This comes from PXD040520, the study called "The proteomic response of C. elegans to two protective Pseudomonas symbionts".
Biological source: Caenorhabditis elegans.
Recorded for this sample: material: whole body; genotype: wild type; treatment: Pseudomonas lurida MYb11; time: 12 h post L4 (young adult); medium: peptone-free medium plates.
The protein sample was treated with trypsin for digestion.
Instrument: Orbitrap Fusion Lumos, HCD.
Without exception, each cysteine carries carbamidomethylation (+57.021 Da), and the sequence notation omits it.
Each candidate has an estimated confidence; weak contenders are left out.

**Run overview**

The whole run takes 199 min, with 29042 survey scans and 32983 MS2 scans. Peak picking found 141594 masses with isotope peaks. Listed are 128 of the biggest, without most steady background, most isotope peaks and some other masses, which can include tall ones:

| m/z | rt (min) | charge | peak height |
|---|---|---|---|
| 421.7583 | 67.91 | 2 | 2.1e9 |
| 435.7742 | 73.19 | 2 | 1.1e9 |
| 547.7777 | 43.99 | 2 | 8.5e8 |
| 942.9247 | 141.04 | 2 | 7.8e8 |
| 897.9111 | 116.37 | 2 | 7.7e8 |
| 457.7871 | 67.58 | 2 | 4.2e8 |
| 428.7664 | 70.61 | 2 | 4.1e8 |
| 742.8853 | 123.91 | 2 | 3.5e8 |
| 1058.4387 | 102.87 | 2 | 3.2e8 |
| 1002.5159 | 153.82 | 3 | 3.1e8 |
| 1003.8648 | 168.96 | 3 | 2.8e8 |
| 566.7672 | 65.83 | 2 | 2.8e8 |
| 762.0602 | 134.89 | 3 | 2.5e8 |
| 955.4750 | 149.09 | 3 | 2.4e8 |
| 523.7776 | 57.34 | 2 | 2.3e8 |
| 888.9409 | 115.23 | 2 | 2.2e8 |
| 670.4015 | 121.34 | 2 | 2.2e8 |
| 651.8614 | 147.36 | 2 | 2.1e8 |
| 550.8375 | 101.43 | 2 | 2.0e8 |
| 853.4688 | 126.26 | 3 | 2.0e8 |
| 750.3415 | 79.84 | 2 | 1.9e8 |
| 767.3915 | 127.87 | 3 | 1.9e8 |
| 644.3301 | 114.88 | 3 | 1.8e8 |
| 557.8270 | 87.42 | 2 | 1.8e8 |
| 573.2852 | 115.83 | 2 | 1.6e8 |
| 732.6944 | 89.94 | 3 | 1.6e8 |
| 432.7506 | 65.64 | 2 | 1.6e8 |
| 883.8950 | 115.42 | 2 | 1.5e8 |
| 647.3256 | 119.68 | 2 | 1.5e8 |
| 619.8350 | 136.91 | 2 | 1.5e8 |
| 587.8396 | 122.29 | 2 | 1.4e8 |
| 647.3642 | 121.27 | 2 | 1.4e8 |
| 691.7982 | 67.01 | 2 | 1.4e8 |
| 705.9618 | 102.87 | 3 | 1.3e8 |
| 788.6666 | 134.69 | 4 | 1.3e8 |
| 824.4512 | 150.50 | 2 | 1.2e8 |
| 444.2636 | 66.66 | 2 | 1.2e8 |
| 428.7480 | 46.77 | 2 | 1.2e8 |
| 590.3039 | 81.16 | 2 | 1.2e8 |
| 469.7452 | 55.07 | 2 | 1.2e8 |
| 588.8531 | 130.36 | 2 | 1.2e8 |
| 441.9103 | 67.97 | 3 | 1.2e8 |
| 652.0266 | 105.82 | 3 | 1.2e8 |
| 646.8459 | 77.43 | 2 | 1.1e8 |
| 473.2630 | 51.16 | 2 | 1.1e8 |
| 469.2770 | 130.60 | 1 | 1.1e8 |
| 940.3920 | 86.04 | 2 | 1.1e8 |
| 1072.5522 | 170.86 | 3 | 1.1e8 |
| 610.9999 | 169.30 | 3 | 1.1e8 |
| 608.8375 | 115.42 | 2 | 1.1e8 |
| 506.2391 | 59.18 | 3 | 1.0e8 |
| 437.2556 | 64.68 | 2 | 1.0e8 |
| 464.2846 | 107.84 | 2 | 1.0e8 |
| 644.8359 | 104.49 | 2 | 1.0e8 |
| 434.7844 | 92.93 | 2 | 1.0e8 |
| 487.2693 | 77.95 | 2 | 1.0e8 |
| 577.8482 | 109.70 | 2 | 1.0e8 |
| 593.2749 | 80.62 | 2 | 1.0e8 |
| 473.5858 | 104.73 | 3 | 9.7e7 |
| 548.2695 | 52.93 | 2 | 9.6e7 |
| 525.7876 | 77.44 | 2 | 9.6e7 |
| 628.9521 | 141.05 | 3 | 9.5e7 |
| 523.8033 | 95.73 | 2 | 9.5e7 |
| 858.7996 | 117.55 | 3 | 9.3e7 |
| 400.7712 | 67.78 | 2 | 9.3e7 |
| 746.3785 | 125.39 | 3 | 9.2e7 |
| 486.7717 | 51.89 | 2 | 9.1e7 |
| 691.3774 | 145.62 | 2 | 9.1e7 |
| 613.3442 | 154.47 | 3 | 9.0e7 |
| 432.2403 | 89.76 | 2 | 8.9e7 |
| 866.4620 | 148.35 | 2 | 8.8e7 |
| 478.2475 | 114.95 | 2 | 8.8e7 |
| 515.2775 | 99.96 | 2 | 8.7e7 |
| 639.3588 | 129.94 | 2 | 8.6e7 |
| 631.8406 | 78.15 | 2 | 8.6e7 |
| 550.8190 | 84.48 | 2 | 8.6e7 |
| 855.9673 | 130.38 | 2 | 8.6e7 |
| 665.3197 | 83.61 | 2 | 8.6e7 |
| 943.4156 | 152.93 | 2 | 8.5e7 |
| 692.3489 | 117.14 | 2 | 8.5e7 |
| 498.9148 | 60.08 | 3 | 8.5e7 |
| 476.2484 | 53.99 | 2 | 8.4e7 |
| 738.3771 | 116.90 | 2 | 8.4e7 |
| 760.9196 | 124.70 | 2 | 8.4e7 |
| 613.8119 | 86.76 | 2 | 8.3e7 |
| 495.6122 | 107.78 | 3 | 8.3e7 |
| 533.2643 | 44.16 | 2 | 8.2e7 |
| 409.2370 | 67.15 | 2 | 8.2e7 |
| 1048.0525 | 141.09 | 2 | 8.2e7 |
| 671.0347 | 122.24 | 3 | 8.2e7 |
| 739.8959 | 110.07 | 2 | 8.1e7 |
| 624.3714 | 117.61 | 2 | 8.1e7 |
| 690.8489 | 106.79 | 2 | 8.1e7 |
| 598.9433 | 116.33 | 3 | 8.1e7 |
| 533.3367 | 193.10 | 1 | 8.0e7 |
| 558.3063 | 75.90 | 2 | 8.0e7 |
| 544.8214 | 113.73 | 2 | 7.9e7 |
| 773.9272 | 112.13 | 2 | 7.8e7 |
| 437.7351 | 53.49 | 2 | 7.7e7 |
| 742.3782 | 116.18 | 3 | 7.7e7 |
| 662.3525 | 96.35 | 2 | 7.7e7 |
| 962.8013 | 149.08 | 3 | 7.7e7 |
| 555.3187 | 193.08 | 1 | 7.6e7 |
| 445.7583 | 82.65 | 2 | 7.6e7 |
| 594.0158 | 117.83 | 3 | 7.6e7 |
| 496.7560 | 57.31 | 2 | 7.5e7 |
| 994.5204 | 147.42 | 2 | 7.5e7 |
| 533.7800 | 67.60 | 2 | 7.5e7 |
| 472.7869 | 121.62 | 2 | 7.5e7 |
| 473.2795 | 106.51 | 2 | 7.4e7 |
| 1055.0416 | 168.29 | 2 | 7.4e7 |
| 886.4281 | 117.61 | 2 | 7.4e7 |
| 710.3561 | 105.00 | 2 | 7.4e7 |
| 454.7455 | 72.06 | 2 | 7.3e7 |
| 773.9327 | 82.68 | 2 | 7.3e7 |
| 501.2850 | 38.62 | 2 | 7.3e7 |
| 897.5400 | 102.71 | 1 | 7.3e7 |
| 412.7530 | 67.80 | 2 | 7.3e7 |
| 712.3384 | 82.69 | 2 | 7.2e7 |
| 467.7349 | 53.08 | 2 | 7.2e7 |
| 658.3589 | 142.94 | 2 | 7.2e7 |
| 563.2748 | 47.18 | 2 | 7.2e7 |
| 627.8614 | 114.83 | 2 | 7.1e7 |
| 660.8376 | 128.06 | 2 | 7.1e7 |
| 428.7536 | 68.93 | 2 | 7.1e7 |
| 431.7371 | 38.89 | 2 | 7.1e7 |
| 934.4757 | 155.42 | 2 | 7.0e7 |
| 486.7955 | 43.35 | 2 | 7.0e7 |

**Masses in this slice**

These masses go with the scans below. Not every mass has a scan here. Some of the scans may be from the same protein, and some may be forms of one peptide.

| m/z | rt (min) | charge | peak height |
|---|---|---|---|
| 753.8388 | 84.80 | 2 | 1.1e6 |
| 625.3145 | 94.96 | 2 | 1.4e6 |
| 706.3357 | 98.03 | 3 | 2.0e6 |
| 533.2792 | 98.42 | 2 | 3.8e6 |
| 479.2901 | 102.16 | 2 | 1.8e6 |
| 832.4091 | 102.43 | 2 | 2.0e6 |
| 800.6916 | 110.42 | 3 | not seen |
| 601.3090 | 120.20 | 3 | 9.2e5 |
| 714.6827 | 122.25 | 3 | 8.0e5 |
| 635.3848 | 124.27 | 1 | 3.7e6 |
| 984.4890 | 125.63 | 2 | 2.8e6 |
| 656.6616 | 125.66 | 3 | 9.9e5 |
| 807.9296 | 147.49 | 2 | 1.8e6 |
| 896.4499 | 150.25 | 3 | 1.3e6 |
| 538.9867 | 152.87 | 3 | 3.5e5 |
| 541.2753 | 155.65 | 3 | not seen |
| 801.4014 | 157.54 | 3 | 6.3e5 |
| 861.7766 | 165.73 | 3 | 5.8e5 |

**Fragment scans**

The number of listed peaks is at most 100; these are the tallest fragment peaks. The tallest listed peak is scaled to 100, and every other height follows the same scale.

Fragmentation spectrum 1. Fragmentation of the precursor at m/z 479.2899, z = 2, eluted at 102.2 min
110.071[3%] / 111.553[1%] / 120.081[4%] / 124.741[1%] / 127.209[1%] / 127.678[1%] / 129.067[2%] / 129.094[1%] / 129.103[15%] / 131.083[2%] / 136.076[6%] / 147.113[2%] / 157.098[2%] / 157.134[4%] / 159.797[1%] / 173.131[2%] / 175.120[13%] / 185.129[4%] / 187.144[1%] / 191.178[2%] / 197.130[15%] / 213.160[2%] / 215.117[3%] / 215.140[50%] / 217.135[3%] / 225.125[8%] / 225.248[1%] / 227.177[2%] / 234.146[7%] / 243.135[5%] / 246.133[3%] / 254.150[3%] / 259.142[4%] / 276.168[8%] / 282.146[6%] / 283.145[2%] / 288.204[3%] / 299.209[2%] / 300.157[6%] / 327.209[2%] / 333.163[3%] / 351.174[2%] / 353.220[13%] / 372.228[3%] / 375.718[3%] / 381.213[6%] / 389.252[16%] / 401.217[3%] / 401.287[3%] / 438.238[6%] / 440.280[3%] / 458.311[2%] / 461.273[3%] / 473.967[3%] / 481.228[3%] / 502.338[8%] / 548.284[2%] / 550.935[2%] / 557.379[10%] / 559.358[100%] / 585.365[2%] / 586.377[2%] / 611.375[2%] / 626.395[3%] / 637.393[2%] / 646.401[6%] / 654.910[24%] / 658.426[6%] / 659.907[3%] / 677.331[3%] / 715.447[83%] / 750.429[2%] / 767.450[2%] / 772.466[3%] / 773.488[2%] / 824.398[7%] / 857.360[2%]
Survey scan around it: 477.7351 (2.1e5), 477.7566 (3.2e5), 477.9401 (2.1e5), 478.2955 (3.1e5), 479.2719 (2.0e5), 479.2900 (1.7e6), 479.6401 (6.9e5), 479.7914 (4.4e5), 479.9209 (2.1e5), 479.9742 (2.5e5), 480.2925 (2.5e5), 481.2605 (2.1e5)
Best match: EIGVGLITR [99%]
Explained peaks:
mz,ion
129.103,internal GV-CO
157.098,internal GV
175.120,y(1)+
215.140,a(2)+
225.125,b(2)-H2O+
227.177,internal LI
243.135,b(2)+
259.142,y(2)-NH3+
276.168,y(2)+
282.146,b(3)-H2O+
300.157,b(3)+
372.228,y(3)-NH3+
381.213,b(4)-H2O+
389.252,y(3)+
438.238,b(5)-H2O+
502.338,y(4)+
559.358,y(5)+
658.426,y(6)+
715.447,y(7)+

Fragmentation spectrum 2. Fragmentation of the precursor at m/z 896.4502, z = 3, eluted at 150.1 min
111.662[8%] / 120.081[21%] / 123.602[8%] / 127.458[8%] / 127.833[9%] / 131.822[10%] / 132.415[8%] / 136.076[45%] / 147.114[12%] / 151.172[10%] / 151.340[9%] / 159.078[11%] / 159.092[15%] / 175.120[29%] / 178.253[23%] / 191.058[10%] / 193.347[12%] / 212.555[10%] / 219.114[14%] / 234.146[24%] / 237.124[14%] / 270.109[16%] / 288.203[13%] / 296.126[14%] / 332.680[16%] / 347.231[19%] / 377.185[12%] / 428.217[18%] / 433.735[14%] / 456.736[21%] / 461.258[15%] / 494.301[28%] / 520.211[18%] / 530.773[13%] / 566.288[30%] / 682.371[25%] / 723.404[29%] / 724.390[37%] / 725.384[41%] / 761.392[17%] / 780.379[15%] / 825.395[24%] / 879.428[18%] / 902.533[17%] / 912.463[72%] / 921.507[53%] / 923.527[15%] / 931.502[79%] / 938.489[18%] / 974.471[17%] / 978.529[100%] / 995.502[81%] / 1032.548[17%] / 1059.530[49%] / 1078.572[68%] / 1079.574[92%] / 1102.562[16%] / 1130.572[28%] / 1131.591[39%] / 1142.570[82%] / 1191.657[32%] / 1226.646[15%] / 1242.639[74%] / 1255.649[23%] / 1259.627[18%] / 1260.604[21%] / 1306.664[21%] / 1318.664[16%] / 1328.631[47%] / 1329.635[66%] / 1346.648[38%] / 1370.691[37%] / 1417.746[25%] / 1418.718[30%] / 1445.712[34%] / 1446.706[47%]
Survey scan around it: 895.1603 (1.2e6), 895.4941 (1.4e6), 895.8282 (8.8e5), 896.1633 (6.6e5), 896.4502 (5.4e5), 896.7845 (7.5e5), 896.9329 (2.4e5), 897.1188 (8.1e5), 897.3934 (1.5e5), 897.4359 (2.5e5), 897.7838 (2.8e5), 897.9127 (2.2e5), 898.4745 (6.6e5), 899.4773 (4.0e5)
Best match: ERLPWTEFAESVYTGPTTQFLSK [99%]
Explained peaks:
mz,ion
120.081,imm(F)
136.076,imm(Y)
147.114,y(1)+
159.078,internal TG
159.092,imm(W)
219.114,internal FA
234.146,y(2)+
332.680,b(5)-H2O++
347.231,y(3)+
377.185,internal TQF
428.217,internal PTTQ
456.736,b(7)++
461.258,y(8)++
494.301,y(4)+
682.371,b(5)+
723.404,y(6)+
912.463,b(7)+
921.507,y(8)+
974.471,b(17)-NH3++
978.529,y(9)+
1059.530,b(8)+
1079.574,y(10)+
1130.572,b(9)+
1242.639,y(11)+
1328.631,b(11)-H2O+
1329.635,b(11)-H2O+ 13C
1346.648,b(11)+
1445.712,b(12)+
1446.706,b(12)+ 13C

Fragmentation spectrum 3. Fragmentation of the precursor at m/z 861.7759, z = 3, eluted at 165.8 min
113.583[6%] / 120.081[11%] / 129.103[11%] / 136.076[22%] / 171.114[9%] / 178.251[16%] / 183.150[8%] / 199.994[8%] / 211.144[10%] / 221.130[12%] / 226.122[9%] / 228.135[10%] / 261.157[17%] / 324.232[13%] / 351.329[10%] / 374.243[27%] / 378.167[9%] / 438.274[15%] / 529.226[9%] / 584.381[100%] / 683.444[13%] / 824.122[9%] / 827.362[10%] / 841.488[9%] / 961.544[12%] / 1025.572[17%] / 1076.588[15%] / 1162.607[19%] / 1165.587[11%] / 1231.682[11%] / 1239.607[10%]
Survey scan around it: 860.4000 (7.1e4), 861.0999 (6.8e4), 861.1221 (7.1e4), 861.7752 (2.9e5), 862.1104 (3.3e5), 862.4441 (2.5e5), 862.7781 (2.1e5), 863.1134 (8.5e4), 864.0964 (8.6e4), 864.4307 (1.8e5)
Best match: LGAPVFGNLFQAEYDDYVPILNK [90%]
Explained peaks:
mz,ion
120.081,imm(F)
129.103,y(1)-H2O+
136.076,imm(Y)
171.114,b(2)+
183.150,internal PI-CO
211.144,internal PI
226.122,internal GAP
228.135,internal NL
261.157,y(2)+
324.232,internal PIL
374.243,y(3)+
378.167,internal DYV
438.274,b(5)+
584.381,y(5)+
683.444,y(6)+
961.544,y(8)+

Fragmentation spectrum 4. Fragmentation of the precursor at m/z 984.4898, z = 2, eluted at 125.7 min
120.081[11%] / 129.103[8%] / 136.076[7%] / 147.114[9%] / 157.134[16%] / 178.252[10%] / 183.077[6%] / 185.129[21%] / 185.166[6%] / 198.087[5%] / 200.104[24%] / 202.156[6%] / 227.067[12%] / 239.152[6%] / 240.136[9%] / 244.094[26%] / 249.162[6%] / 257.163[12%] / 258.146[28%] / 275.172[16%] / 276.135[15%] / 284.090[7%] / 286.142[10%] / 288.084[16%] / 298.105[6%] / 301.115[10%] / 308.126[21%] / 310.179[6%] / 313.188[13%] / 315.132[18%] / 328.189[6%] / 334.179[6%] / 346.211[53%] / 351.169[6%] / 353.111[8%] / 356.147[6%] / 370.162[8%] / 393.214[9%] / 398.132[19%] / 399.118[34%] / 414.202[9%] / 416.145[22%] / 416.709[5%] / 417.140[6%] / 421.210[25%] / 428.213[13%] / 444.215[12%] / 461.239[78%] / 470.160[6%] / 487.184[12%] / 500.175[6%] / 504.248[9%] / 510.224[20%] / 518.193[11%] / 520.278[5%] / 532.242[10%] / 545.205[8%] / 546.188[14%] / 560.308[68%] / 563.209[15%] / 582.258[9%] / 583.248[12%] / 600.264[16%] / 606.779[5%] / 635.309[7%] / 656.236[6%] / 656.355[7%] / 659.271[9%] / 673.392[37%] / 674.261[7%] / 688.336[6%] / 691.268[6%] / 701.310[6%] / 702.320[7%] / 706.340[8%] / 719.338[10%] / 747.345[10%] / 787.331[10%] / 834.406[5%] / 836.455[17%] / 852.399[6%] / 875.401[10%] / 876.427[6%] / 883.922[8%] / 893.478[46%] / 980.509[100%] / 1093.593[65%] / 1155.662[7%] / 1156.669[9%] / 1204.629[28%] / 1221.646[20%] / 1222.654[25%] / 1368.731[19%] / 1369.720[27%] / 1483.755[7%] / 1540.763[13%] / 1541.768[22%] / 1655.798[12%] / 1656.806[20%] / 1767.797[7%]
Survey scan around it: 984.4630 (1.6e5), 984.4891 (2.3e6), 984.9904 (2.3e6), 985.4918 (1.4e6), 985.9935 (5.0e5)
Best match: LAQDGDFQLSGYIVDAQK [99%]
Explained peaks:
mz,ion
120.081,imm(F)
129.103,y(1)-H2O+
136.076,imm(Y)
147.114,y(1)+
157.134,a(2)+
185.129,b(2)+
200.104,internal AQ
244.094,internal QD
257.163,y(2)-H2O+
258.146,y(2)-NH3+
275.172,y(2)+
276.135,internal FQ
286.142,internal VDA
288.084,internal DGD
301.115,internal QDG
308.126,internal SGY
313.188,b(3)+
315.132,internal AQD
328.189,internal IVD
334.179,internal GYI
346.211,y(3)+
414.202,internal VDAQ
416.145,internal QDGD
421.210,internal LSGY
428.213,b(4)+
444.215,y(4)-NH3+
461.239,y(4)+
504.248,internal DFQL
560.308,y(5)+
582.258,b(6)-H2O+
600.264,b(6)+
656.355,y(6)-NH3+
673.392,y(6)+
719.338,a(7)+
747.345,b(7)+
836.455,y(7)+
875.401,b(8)+
883.922,y(16)-NH3++
893.478,y(8)+
980.509,y(9)+
1093.593,y(10)+
1204.629,y(11)-NH3+
1221.646,y(11)+
1222.654,y(11)+ 13C
1368.731,y(12)+
1483.755,y(13)+
1540.763,y(14)+
1541.768,y(14)+ 13C
1655.798,y(15)+
1656.806,y(15)+ 13C

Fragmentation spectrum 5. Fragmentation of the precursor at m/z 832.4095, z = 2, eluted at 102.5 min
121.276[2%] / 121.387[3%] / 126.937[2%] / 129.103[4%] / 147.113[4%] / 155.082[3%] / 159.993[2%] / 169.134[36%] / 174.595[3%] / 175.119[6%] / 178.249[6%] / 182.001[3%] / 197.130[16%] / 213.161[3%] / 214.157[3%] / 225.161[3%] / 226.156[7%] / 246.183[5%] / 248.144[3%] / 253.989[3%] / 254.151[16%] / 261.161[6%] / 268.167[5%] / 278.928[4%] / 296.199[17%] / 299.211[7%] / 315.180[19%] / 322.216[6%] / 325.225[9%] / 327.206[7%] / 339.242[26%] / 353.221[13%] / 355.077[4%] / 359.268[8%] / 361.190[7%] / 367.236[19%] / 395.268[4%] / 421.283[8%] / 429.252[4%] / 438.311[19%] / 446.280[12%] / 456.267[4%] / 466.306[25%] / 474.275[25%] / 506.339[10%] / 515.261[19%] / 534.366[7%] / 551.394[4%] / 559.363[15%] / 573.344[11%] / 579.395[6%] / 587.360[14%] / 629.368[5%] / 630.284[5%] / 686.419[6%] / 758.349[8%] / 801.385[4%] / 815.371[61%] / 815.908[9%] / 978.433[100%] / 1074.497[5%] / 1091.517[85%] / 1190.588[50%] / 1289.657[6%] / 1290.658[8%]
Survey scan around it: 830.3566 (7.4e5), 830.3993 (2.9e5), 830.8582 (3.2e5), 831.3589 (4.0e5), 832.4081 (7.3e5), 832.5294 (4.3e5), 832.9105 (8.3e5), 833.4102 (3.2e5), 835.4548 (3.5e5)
Best match: no reliable match

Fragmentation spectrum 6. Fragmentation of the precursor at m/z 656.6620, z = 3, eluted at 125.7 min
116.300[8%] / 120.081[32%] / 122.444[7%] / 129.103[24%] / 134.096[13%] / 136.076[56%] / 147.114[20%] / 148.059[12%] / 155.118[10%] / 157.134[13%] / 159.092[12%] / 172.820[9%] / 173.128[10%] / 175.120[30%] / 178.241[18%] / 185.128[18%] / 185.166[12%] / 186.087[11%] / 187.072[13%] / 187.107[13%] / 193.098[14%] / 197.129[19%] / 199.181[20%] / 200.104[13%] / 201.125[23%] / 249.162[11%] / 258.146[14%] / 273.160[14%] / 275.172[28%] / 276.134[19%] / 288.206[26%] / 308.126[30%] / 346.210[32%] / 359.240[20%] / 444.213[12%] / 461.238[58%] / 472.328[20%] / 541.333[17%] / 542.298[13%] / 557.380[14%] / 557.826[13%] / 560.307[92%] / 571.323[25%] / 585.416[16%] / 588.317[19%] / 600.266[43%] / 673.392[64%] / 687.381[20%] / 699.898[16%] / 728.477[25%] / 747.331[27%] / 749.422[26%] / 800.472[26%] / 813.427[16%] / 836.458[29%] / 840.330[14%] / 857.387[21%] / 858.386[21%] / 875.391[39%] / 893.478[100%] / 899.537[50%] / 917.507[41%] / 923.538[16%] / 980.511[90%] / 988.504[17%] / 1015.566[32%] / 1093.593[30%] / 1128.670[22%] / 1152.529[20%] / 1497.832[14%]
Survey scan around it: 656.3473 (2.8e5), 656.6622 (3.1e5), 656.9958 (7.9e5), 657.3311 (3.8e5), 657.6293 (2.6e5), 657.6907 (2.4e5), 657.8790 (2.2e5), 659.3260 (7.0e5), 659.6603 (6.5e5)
The same neutral mass as scan 4, at another charge and at about the same time. The peaks in common include scan 4's y(3)+, y(4)+, y(5)+, y(6)+, y(7)+, y(8)+, y(9)+ and y(10)+.
Best match: LAQDGDFQLSGYIVDAQK [99%]
Explained peaks:
mz,ion
120.081,imm(F)
129.103,y(1)-H2O+
136.076,imm(Y)
147.114,y(1)+
157.134,a(2)+
173.128,internal LS-CO
185.128,b(2)+
187.072,internal DA
200.104,internal AQ
201.125,internal LS
258.146,y(2)-NH3+
275.172,y(2)+
276.134,internal FQ
308.126,internal SGY
346.210,y(3)+
444.213,y(4)-NH3+
461.238,y(4)+
542.298,y(5)-H2O+
560.307,y(5)+
600.266,b(6)+
673.392,y(6)+
747.331,b(7)+
836.458,y(7)+
857.387,b(8)-H2O+
858.386,b(8)-H2O+ 13C
875.391,b(8)+
893.478,y(8)+
980.511,y(9)+
1093.593,y(10)+

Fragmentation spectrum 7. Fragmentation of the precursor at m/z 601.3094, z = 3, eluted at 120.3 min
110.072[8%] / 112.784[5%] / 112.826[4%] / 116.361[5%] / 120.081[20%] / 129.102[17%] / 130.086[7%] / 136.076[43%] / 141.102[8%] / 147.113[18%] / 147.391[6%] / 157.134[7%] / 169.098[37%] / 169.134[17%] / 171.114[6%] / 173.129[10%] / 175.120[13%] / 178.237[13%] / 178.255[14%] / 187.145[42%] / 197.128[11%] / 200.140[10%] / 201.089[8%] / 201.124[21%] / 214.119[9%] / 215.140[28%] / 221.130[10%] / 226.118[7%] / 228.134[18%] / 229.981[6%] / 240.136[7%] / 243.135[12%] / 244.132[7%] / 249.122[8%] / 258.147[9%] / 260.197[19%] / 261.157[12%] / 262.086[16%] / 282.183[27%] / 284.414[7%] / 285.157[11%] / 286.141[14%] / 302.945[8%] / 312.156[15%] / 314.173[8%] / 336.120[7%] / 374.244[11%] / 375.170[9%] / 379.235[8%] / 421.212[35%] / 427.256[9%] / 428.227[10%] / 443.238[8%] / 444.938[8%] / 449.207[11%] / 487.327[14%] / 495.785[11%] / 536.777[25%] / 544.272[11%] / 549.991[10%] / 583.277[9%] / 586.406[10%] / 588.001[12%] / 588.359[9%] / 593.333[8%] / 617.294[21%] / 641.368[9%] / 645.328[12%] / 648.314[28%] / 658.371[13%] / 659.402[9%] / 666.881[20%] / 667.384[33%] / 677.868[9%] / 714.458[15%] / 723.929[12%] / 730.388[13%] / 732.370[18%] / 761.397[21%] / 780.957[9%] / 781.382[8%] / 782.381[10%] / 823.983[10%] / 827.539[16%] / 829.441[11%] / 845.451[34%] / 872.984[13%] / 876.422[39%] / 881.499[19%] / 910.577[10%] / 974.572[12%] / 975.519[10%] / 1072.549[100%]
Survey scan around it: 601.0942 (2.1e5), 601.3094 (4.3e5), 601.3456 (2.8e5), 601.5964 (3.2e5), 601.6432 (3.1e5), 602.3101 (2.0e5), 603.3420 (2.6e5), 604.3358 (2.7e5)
Best match: no peptide assigned

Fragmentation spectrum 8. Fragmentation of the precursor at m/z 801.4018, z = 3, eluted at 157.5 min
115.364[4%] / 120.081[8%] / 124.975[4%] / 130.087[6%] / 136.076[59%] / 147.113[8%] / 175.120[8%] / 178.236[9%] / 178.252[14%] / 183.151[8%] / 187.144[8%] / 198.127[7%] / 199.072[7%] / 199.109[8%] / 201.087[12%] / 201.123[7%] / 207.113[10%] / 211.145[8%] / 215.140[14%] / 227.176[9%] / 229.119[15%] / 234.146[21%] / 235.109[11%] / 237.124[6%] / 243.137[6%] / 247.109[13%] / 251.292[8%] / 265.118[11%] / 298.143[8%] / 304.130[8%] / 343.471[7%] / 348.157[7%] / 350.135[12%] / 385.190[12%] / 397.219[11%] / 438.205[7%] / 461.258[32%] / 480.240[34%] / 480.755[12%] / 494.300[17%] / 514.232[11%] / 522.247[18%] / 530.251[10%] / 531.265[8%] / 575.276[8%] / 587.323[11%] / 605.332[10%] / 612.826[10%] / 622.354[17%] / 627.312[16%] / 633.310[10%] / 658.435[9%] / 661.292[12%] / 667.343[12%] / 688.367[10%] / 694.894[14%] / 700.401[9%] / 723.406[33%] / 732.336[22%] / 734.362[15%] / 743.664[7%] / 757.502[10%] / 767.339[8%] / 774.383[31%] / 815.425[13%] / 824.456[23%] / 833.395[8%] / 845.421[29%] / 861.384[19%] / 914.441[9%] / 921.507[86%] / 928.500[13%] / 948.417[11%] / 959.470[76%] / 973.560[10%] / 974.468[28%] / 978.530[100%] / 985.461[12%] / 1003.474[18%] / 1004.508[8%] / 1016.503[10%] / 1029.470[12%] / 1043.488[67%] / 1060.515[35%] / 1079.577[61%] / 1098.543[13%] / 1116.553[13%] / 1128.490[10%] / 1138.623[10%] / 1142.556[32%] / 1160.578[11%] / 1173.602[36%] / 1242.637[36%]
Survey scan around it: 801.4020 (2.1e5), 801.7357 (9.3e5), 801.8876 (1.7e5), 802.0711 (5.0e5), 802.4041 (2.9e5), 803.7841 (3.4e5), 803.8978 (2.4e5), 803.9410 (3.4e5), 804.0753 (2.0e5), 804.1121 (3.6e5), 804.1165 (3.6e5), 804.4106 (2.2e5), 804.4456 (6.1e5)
Relative to scan 2, this peptide measures about 285.15 Da lighter. The peaks in common include scan 2's y(2)+, y(4)+, y(6)+, y(8)+, y(8)++, y(9)+, y(10)+ and y(11)+. Moved by the same mass: that scan's b(5)+ to 397.219 (b(3)+ here), b(7)+ to 627.312 (b(5)+ here), b(8)+ to 774.383 (b(6)+ here), b(9)+ to 845.421 (b(7)+ here), b(12)+ to 1160.578 (b(10)+ here).
Best match: LPWTEFAESVYTGPTTQFLSK [99%]
Explained peaks:
mz,ion
120.081,imm(F)
130.087,y(1)-NH3+
136.076,imm(Y)
147.113,y(1)+
183.151,a(2)+
199.109,internal PT
201.087,internal AE
201.123,internal LS
211.145,b(2)+
234.146,y(2)+
237.124,internal YT-CO
247.109,internal YT-H2O
265.118,internal YT
348.157,internal EFA
385.190,internal PWT
397.219,b(3)+
461.258,y(8)++
480.755,y(9)-H2O++
494.300,y(4)+
514.232,internal PWTE
605.332,y(5)-NH3+
612.826,y(11)-H2O++
622.354,y(5)+
627.312,b(5)+
688.367,internal PTTQFL
723.406,y(6)+
732.336,internal PWTEFA
774.383,b(6)+
824.456,y(7)+
845.421,b(7)+
921.507,y(8)+
974.468,b(8)+
978.530,y(9)+
1043.488,b(9)-H2O+
1079.577,y(10)+
1142.556,b(10)-H2O+
1160.578,b(10)+
1242.637,y(11)+

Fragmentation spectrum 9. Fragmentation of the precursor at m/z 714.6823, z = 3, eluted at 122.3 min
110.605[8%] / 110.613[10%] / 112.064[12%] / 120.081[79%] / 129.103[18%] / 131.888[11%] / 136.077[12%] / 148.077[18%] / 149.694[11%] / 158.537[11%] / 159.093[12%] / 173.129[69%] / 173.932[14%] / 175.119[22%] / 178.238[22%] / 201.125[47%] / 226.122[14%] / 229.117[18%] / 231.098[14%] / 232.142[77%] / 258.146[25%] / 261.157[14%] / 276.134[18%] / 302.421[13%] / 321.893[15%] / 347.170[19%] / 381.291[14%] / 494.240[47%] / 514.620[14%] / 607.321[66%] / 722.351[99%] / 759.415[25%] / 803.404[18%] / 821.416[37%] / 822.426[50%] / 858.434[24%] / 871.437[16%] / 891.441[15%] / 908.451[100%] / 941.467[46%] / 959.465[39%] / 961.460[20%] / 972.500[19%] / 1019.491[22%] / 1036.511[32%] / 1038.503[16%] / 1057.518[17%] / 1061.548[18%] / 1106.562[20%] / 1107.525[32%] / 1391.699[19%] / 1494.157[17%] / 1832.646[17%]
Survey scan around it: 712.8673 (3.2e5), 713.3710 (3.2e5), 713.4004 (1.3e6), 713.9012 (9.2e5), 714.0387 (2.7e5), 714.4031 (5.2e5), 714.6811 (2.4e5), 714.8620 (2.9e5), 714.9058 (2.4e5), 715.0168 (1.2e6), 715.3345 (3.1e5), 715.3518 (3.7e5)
Best match: SLGVKDEETFQSVDLFDGR [99%]
Explained peaks:
mz,ion
120.081,imm(F)
173.129,a(2)+
175.119,y(1)+
201.125,b(2)+
229.117,internal DL
231.098,internal ET
232.142,y(2)+
258.146,b(3)+
276.134,internal FQ
347.170,y(3)+
494.240,y(4)+
607.321,y(5)+
722.351,y(6)+
803.404,y(7)-H2O+
821.416,y(7)+
858.434,b(8)+
908.451,y(8)+
941.467,b(9)-H2O+
959.465,b(9)+
1019.491,y(9)-NH3+
1036.511,y(9)+

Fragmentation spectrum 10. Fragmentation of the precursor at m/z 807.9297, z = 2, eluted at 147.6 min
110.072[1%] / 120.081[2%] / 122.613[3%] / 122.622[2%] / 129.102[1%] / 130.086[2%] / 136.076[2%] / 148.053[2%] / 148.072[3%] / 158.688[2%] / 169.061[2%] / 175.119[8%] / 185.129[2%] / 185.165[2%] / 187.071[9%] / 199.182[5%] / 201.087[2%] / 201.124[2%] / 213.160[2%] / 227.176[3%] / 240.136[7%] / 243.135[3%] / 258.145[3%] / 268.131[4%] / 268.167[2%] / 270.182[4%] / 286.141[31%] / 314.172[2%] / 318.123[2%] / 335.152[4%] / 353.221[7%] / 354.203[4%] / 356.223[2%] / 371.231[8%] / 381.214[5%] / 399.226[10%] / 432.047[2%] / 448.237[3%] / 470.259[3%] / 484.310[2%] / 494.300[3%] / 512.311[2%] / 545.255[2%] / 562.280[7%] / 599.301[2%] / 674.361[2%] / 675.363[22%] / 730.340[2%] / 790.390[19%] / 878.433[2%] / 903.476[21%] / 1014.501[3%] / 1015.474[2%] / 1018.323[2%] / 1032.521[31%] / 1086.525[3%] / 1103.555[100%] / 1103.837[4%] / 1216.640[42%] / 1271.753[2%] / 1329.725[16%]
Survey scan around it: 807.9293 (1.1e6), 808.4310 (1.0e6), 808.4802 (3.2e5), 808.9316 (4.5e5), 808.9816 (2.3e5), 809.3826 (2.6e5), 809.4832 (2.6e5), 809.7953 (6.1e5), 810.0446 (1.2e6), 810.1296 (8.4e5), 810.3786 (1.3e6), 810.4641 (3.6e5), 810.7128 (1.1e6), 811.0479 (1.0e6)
Best match: EGVLIAELDLNLCR [99%]
Explained peaks:
mz,ion
169.061,b(2)-H2O+
175.119,y(1)+
185.129,internal IA
185.165,internal VL-CO
187.071,b(2)+
199.182,internal LI-CO
201.087,internal AE
213.160,internal VL
227.176,internal LI
243.135,internal EL
258.145,a(3)+
268.131,b(3)-H2O+
270.182,internal GVL
286.141,b(3)+
314.172,internal IAE
318.123,y(2)-NH3+
335.152,y(2)+
371.231,a(4)+
381.214,b(4)-H2O+
399.226,b(4)+
448.237,y(3)+
494.300,b(5)-H2O+
512.311,b(5)+
545.255,y(4)-NH3+
562.280,y(4)+
675.363,y(5)+
790.390,y(6)+
903.476,y(7)+
1014.501,y(8)-H2O+
1032.521,y(8)+
1086.525,y(9)-NH3+
1103.555,y(9)+
1216.640,y(10)+
1329.725,y(11)+

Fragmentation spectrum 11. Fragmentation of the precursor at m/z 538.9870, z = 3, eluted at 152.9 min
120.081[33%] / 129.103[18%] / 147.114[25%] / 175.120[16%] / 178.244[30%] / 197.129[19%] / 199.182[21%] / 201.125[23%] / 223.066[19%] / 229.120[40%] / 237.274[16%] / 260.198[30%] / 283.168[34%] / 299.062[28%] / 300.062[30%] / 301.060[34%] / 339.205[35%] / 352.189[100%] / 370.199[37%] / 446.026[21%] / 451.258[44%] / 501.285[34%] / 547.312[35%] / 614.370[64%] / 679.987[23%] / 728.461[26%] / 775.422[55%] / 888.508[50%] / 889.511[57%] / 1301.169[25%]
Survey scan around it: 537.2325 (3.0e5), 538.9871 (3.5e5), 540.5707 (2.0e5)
Best match: KFPQLILDLATDLK [99%]
Explained peaks:
mz,ion
120.081,imm(F)
129.103,y(1)-H2O+
147.114,y(1)+
260.198,y(2)+
339.205,internal PQL
501.285,b(4)+
547.312,y(5)+
614.370,b(5)+
775.422,y(7)+
888.508,y(8)+
889.511,y(8)+ 13C

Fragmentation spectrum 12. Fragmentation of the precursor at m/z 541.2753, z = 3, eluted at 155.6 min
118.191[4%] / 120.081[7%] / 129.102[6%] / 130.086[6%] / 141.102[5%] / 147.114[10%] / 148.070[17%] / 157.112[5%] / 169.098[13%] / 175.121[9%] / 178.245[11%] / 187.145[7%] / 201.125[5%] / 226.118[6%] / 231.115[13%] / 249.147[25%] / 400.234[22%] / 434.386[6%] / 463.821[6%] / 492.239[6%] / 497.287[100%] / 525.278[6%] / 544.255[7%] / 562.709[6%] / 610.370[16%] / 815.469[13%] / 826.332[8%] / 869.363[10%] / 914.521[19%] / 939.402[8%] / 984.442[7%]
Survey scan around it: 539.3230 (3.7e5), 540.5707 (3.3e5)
Best match: no confident match

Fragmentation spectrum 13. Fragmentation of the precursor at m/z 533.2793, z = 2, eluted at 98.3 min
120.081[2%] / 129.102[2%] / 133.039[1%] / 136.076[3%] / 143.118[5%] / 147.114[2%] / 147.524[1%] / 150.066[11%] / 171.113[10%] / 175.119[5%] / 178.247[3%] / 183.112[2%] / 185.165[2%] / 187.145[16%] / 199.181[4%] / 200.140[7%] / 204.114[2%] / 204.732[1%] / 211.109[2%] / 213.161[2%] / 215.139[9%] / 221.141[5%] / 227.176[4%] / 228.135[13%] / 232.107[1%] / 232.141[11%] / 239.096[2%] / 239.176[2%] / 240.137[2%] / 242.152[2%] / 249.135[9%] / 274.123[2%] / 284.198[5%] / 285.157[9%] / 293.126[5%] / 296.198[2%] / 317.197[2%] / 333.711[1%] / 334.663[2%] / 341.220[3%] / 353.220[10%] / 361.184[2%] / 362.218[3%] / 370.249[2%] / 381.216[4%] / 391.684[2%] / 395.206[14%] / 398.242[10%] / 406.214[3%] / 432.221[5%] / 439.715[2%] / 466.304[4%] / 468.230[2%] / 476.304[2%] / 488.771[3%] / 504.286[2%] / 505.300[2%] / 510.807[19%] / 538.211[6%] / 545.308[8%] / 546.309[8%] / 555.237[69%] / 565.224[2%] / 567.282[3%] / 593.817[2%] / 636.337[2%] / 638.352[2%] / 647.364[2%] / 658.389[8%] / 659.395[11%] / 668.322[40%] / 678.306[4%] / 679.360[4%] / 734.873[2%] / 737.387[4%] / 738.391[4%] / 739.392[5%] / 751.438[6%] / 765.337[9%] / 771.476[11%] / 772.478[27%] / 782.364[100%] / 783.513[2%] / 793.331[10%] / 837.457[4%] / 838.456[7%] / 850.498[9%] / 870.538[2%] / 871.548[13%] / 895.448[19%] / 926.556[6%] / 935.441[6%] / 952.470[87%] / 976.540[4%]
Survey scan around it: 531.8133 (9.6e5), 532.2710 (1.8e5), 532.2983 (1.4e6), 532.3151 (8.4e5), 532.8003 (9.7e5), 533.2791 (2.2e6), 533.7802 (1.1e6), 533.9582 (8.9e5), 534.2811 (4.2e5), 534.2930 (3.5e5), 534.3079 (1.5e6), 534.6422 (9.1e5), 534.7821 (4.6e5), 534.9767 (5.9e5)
Best match: IGINICYGR [99%]
Explained peaks:
mz,ion
136.076,imm(Y)
143.118,a(2)+
171.113,b(2)+
175.119,y(1)+
200.140,internal IN-CO
228.135,internal IN
232.141,y(2)+
274.123,internal IC
284.198,b(3)+
285.157,internal GIN
334.663,y(5)++
341.220,internal INI
370.249,a(4)+
381.216,b(4)-NH3+
391.684,y(6)++
395.206,y(3)+
398.242,b(4)+
439.715,y(7)-NH3++
468.230,y(8)-NH3++
538.211,y(4)-NH3+
555.237,y(4)+
668.322,y(5)+
765.337,y(6)-NH3+
782.364,y(6)+
895.448,y(7)+
935.441,y(8)-NH3+
952.470,y(8)+

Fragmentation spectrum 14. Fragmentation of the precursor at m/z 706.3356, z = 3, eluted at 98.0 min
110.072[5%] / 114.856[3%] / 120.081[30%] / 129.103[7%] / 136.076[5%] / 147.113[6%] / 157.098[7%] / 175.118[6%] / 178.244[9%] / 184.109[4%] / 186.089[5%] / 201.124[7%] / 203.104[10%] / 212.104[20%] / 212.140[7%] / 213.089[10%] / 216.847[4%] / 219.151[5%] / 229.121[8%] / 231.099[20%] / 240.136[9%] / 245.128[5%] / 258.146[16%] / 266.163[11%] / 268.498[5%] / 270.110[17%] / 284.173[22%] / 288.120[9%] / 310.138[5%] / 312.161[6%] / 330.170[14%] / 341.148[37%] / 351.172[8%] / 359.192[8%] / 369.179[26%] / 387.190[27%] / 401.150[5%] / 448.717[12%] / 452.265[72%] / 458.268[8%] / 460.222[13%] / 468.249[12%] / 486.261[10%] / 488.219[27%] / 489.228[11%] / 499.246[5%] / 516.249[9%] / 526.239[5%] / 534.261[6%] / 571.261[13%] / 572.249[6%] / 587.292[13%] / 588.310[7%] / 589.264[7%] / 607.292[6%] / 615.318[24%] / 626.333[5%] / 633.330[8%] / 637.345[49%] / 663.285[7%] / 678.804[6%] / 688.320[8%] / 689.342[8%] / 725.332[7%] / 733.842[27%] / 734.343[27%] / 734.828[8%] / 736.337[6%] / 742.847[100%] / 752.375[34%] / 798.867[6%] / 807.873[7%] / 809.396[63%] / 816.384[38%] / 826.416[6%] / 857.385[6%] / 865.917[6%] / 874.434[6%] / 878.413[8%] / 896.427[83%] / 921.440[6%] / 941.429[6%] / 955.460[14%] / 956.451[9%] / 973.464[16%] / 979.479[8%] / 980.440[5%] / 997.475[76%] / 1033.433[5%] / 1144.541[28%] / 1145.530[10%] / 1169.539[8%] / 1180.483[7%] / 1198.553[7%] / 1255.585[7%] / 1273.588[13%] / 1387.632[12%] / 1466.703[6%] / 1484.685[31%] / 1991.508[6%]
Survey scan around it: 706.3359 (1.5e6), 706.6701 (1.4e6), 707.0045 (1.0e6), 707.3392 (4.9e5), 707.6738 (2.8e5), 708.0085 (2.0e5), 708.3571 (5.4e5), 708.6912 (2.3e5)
Best match: VGTEVFPNEFTSGN(+0.98)GQPAHK [99%]
Explained peaks:
mz,ion
110.072,imm(H)
120.081,imm(F)
129.103,a(2)+
147.113,y(1)+
157.098,b(2)+
184.109,internal PN-CO
186.089,internal GQ
201.124,internal EV-CO
203.104,internal TE-CO
212.104,internal PN
213.089,internal TE-H2O
229.121,internal EV
231.099,internal TE
240.136,b(3)-H2O+
245.128,internal FP
258.146,b(3)+
266.163,y(2)-H2O+
270.110,internal GTE-H2O
284.173,y(2)+
288.120,internal GTE
330.170,internal TEV
341.148,internal PNE
359.192,a(4)+
369.179,b(4)-H2O+
387.190,b(4)+
448.717,y(9)++
452.265,y(4)+
468.249,b(5)-H2O+
486.261,b(5)+
488.219,internal FPNE
499.246,y(10)++
589.264,internal PNEFT
615.318,b(6)-H2O+
633.330,b(6)+
637.345,y(6)+
733.842,y(14)-H2O++
734.343,y(14)-H2O++ 13C
742.847,y(14)++
752.375,y(7)+
807.873,y(15)-NH3++
809.396,y(8)+
816.384,y(15)++
826.416,b(8)-H2O+
865.917,y(16)++
878.413,y(9)-H2O+
896.427,y(9)+
921.440,y(17)-H2O++
955.460,b(9)-H2O+
956.451,b(9)-NH3+
973.464,b(9)+
980.440,y(10)-NH3+
997.475,y(10)+
1144.541,y(11)+
1255.585,y(12)-H2O+
1273.588,y(12)+
1387.632,y(13)+
1484.685,y(14)+

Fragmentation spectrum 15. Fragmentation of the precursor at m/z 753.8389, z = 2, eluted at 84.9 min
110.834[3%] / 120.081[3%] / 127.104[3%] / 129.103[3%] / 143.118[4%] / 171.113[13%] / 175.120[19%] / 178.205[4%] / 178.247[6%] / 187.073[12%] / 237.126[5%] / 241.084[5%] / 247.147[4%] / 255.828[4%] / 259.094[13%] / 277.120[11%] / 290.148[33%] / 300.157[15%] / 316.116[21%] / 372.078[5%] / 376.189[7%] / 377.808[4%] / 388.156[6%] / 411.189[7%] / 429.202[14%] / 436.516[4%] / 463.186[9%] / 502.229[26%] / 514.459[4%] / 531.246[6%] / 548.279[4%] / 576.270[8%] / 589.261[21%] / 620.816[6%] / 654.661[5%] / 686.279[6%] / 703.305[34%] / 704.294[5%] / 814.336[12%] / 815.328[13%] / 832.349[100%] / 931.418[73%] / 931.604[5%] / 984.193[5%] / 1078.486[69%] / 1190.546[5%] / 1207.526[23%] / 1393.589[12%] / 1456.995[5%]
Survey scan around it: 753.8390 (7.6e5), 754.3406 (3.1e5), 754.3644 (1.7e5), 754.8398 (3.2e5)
Best match: LGEEFVENSPDDR [99%]
Explained peaks:
mz,ion
120.081,imm(F)
143.118,a(2)+
171.113,b(2)+
175.120,y(1)+
187.073,internal GE
241.084,internal EE-H2O
247.147,internal FV
259.094,internal EE
277.120,internal EF
290.148,y(2)+
300.157,b(3)+
316.116,internal GEE
376.189,internal EFV
411.189,b(4)-H2O+
429.202,b(4)+
463.186,internal GEEF
502.229,y(4)+
548.279,a(5)+
576.270,b(5)+
589.261,y(5)+
686.279,y(6)-NH3+
703.305,y(6)+
814.336,y(7)-H2O+
815.328,y(7)-NH3+
832.349,y(7)+
931.418,y(8)+
1078.486,y(9)+
1207.526,y(10)+
1393.589,y(12)+

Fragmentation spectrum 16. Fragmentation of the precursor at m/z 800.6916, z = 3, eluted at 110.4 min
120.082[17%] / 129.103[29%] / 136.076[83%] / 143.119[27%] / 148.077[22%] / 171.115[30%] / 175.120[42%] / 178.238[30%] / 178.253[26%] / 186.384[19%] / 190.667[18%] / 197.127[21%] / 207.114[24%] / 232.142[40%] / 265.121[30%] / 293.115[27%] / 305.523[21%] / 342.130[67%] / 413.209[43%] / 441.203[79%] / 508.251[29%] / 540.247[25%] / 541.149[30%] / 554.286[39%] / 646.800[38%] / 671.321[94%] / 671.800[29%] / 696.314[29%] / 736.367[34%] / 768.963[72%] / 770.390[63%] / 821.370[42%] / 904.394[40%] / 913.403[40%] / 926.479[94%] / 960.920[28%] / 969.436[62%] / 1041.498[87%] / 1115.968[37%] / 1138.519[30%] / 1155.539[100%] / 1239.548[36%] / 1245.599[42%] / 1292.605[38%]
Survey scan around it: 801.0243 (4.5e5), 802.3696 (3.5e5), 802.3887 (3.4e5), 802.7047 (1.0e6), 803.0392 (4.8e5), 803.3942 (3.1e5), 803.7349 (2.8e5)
Best match: VAYELCEDQHNN(+0.98)GVVYFEGR [98%]
Explained peaks:
mz,ion
120.082,imm(F)
136.076,imm(Y)
143.119,a(2)+
171.115,b(2)+
175.120,y(1)+
232.142,y(2)+
265.121,internal YE-CO
293.115,internal YE
508.251,y(4)+
646.800,y(11)++
671.321,y(5)+
770.390,y(6)+
926.479,y(8)+
960.920,y(16)-NH3++
969.436,y(16)++
1041.498,y(9)+
1138.519,y(10)-NH3+
1155.539,y(10)+
1292.605,y(11)+

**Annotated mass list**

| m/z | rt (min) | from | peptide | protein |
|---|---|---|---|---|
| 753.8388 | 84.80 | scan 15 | LGEEFVENSPDDR | lbp-7 |
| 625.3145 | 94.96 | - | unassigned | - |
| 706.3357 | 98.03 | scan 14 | VGTEVFPNEFTSGN(+0.98)GQPAHK | upb-1 |
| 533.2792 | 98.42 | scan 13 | IGINICYGR | upb-1 |
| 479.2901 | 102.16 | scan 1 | EIGVGLITR | lbp-7 |
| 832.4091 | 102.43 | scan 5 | unassigned | - |
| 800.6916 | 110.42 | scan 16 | VAYELCEDQHNN(+0.98)GVVYFEGR | adah-1 |
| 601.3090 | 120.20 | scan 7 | unassigned | - |
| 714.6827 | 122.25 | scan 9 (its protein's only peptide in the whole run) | SLGVKDEETFQSVDLFDGR | cpn-4 (rests on one peptide) |
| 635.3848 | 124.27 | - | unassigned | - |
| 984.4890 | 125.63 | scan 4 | LAQDGDFQLSGYIVDAQK | upb-1 |
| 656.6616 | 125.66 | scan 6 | LAQDGDFQLSGYIVDAQK | upb-1 |
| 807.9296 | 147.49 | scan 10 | EGVLIAELDLNLCR | upb-1 |
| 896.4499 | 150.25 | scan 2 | ERLPWTEFAESVYTGPTTQFLSK | upb-1 |
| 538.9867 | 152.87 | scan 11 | KFPQLILDLATDLK | adah-1 |
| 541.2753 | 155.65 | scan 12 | unassigned | - |
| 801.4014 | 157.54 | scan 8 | LPWTEFAESVYTGPTTQFLSK | upb-1 |
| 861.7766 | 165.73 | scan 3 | LGAPVFGNLFQAEYDDYVPILNK | F40A3.3 |

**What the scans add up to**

- Scans 1 and 15: 2 peptides of Fatty acid-binding protein homolog 7 (lbp-7, O02323). These scans cover residues 25-33 and 69-81 of its 137 residues.
- Scans 2, 4, 6, 8, 10, 13 and 14: 6 peptides of Beta-ureidopropionase (upb-1, Q19437). These scans cover residues 48-65, 133-155, 230-238, 291-310 and 337-350 of its 387 residues.
- Scans 11 and 16: 2 peptides of adenosine deaminase (adah-1, H2KYI5). These scans cover residues 123-142 and 193-206 of its 391 residues.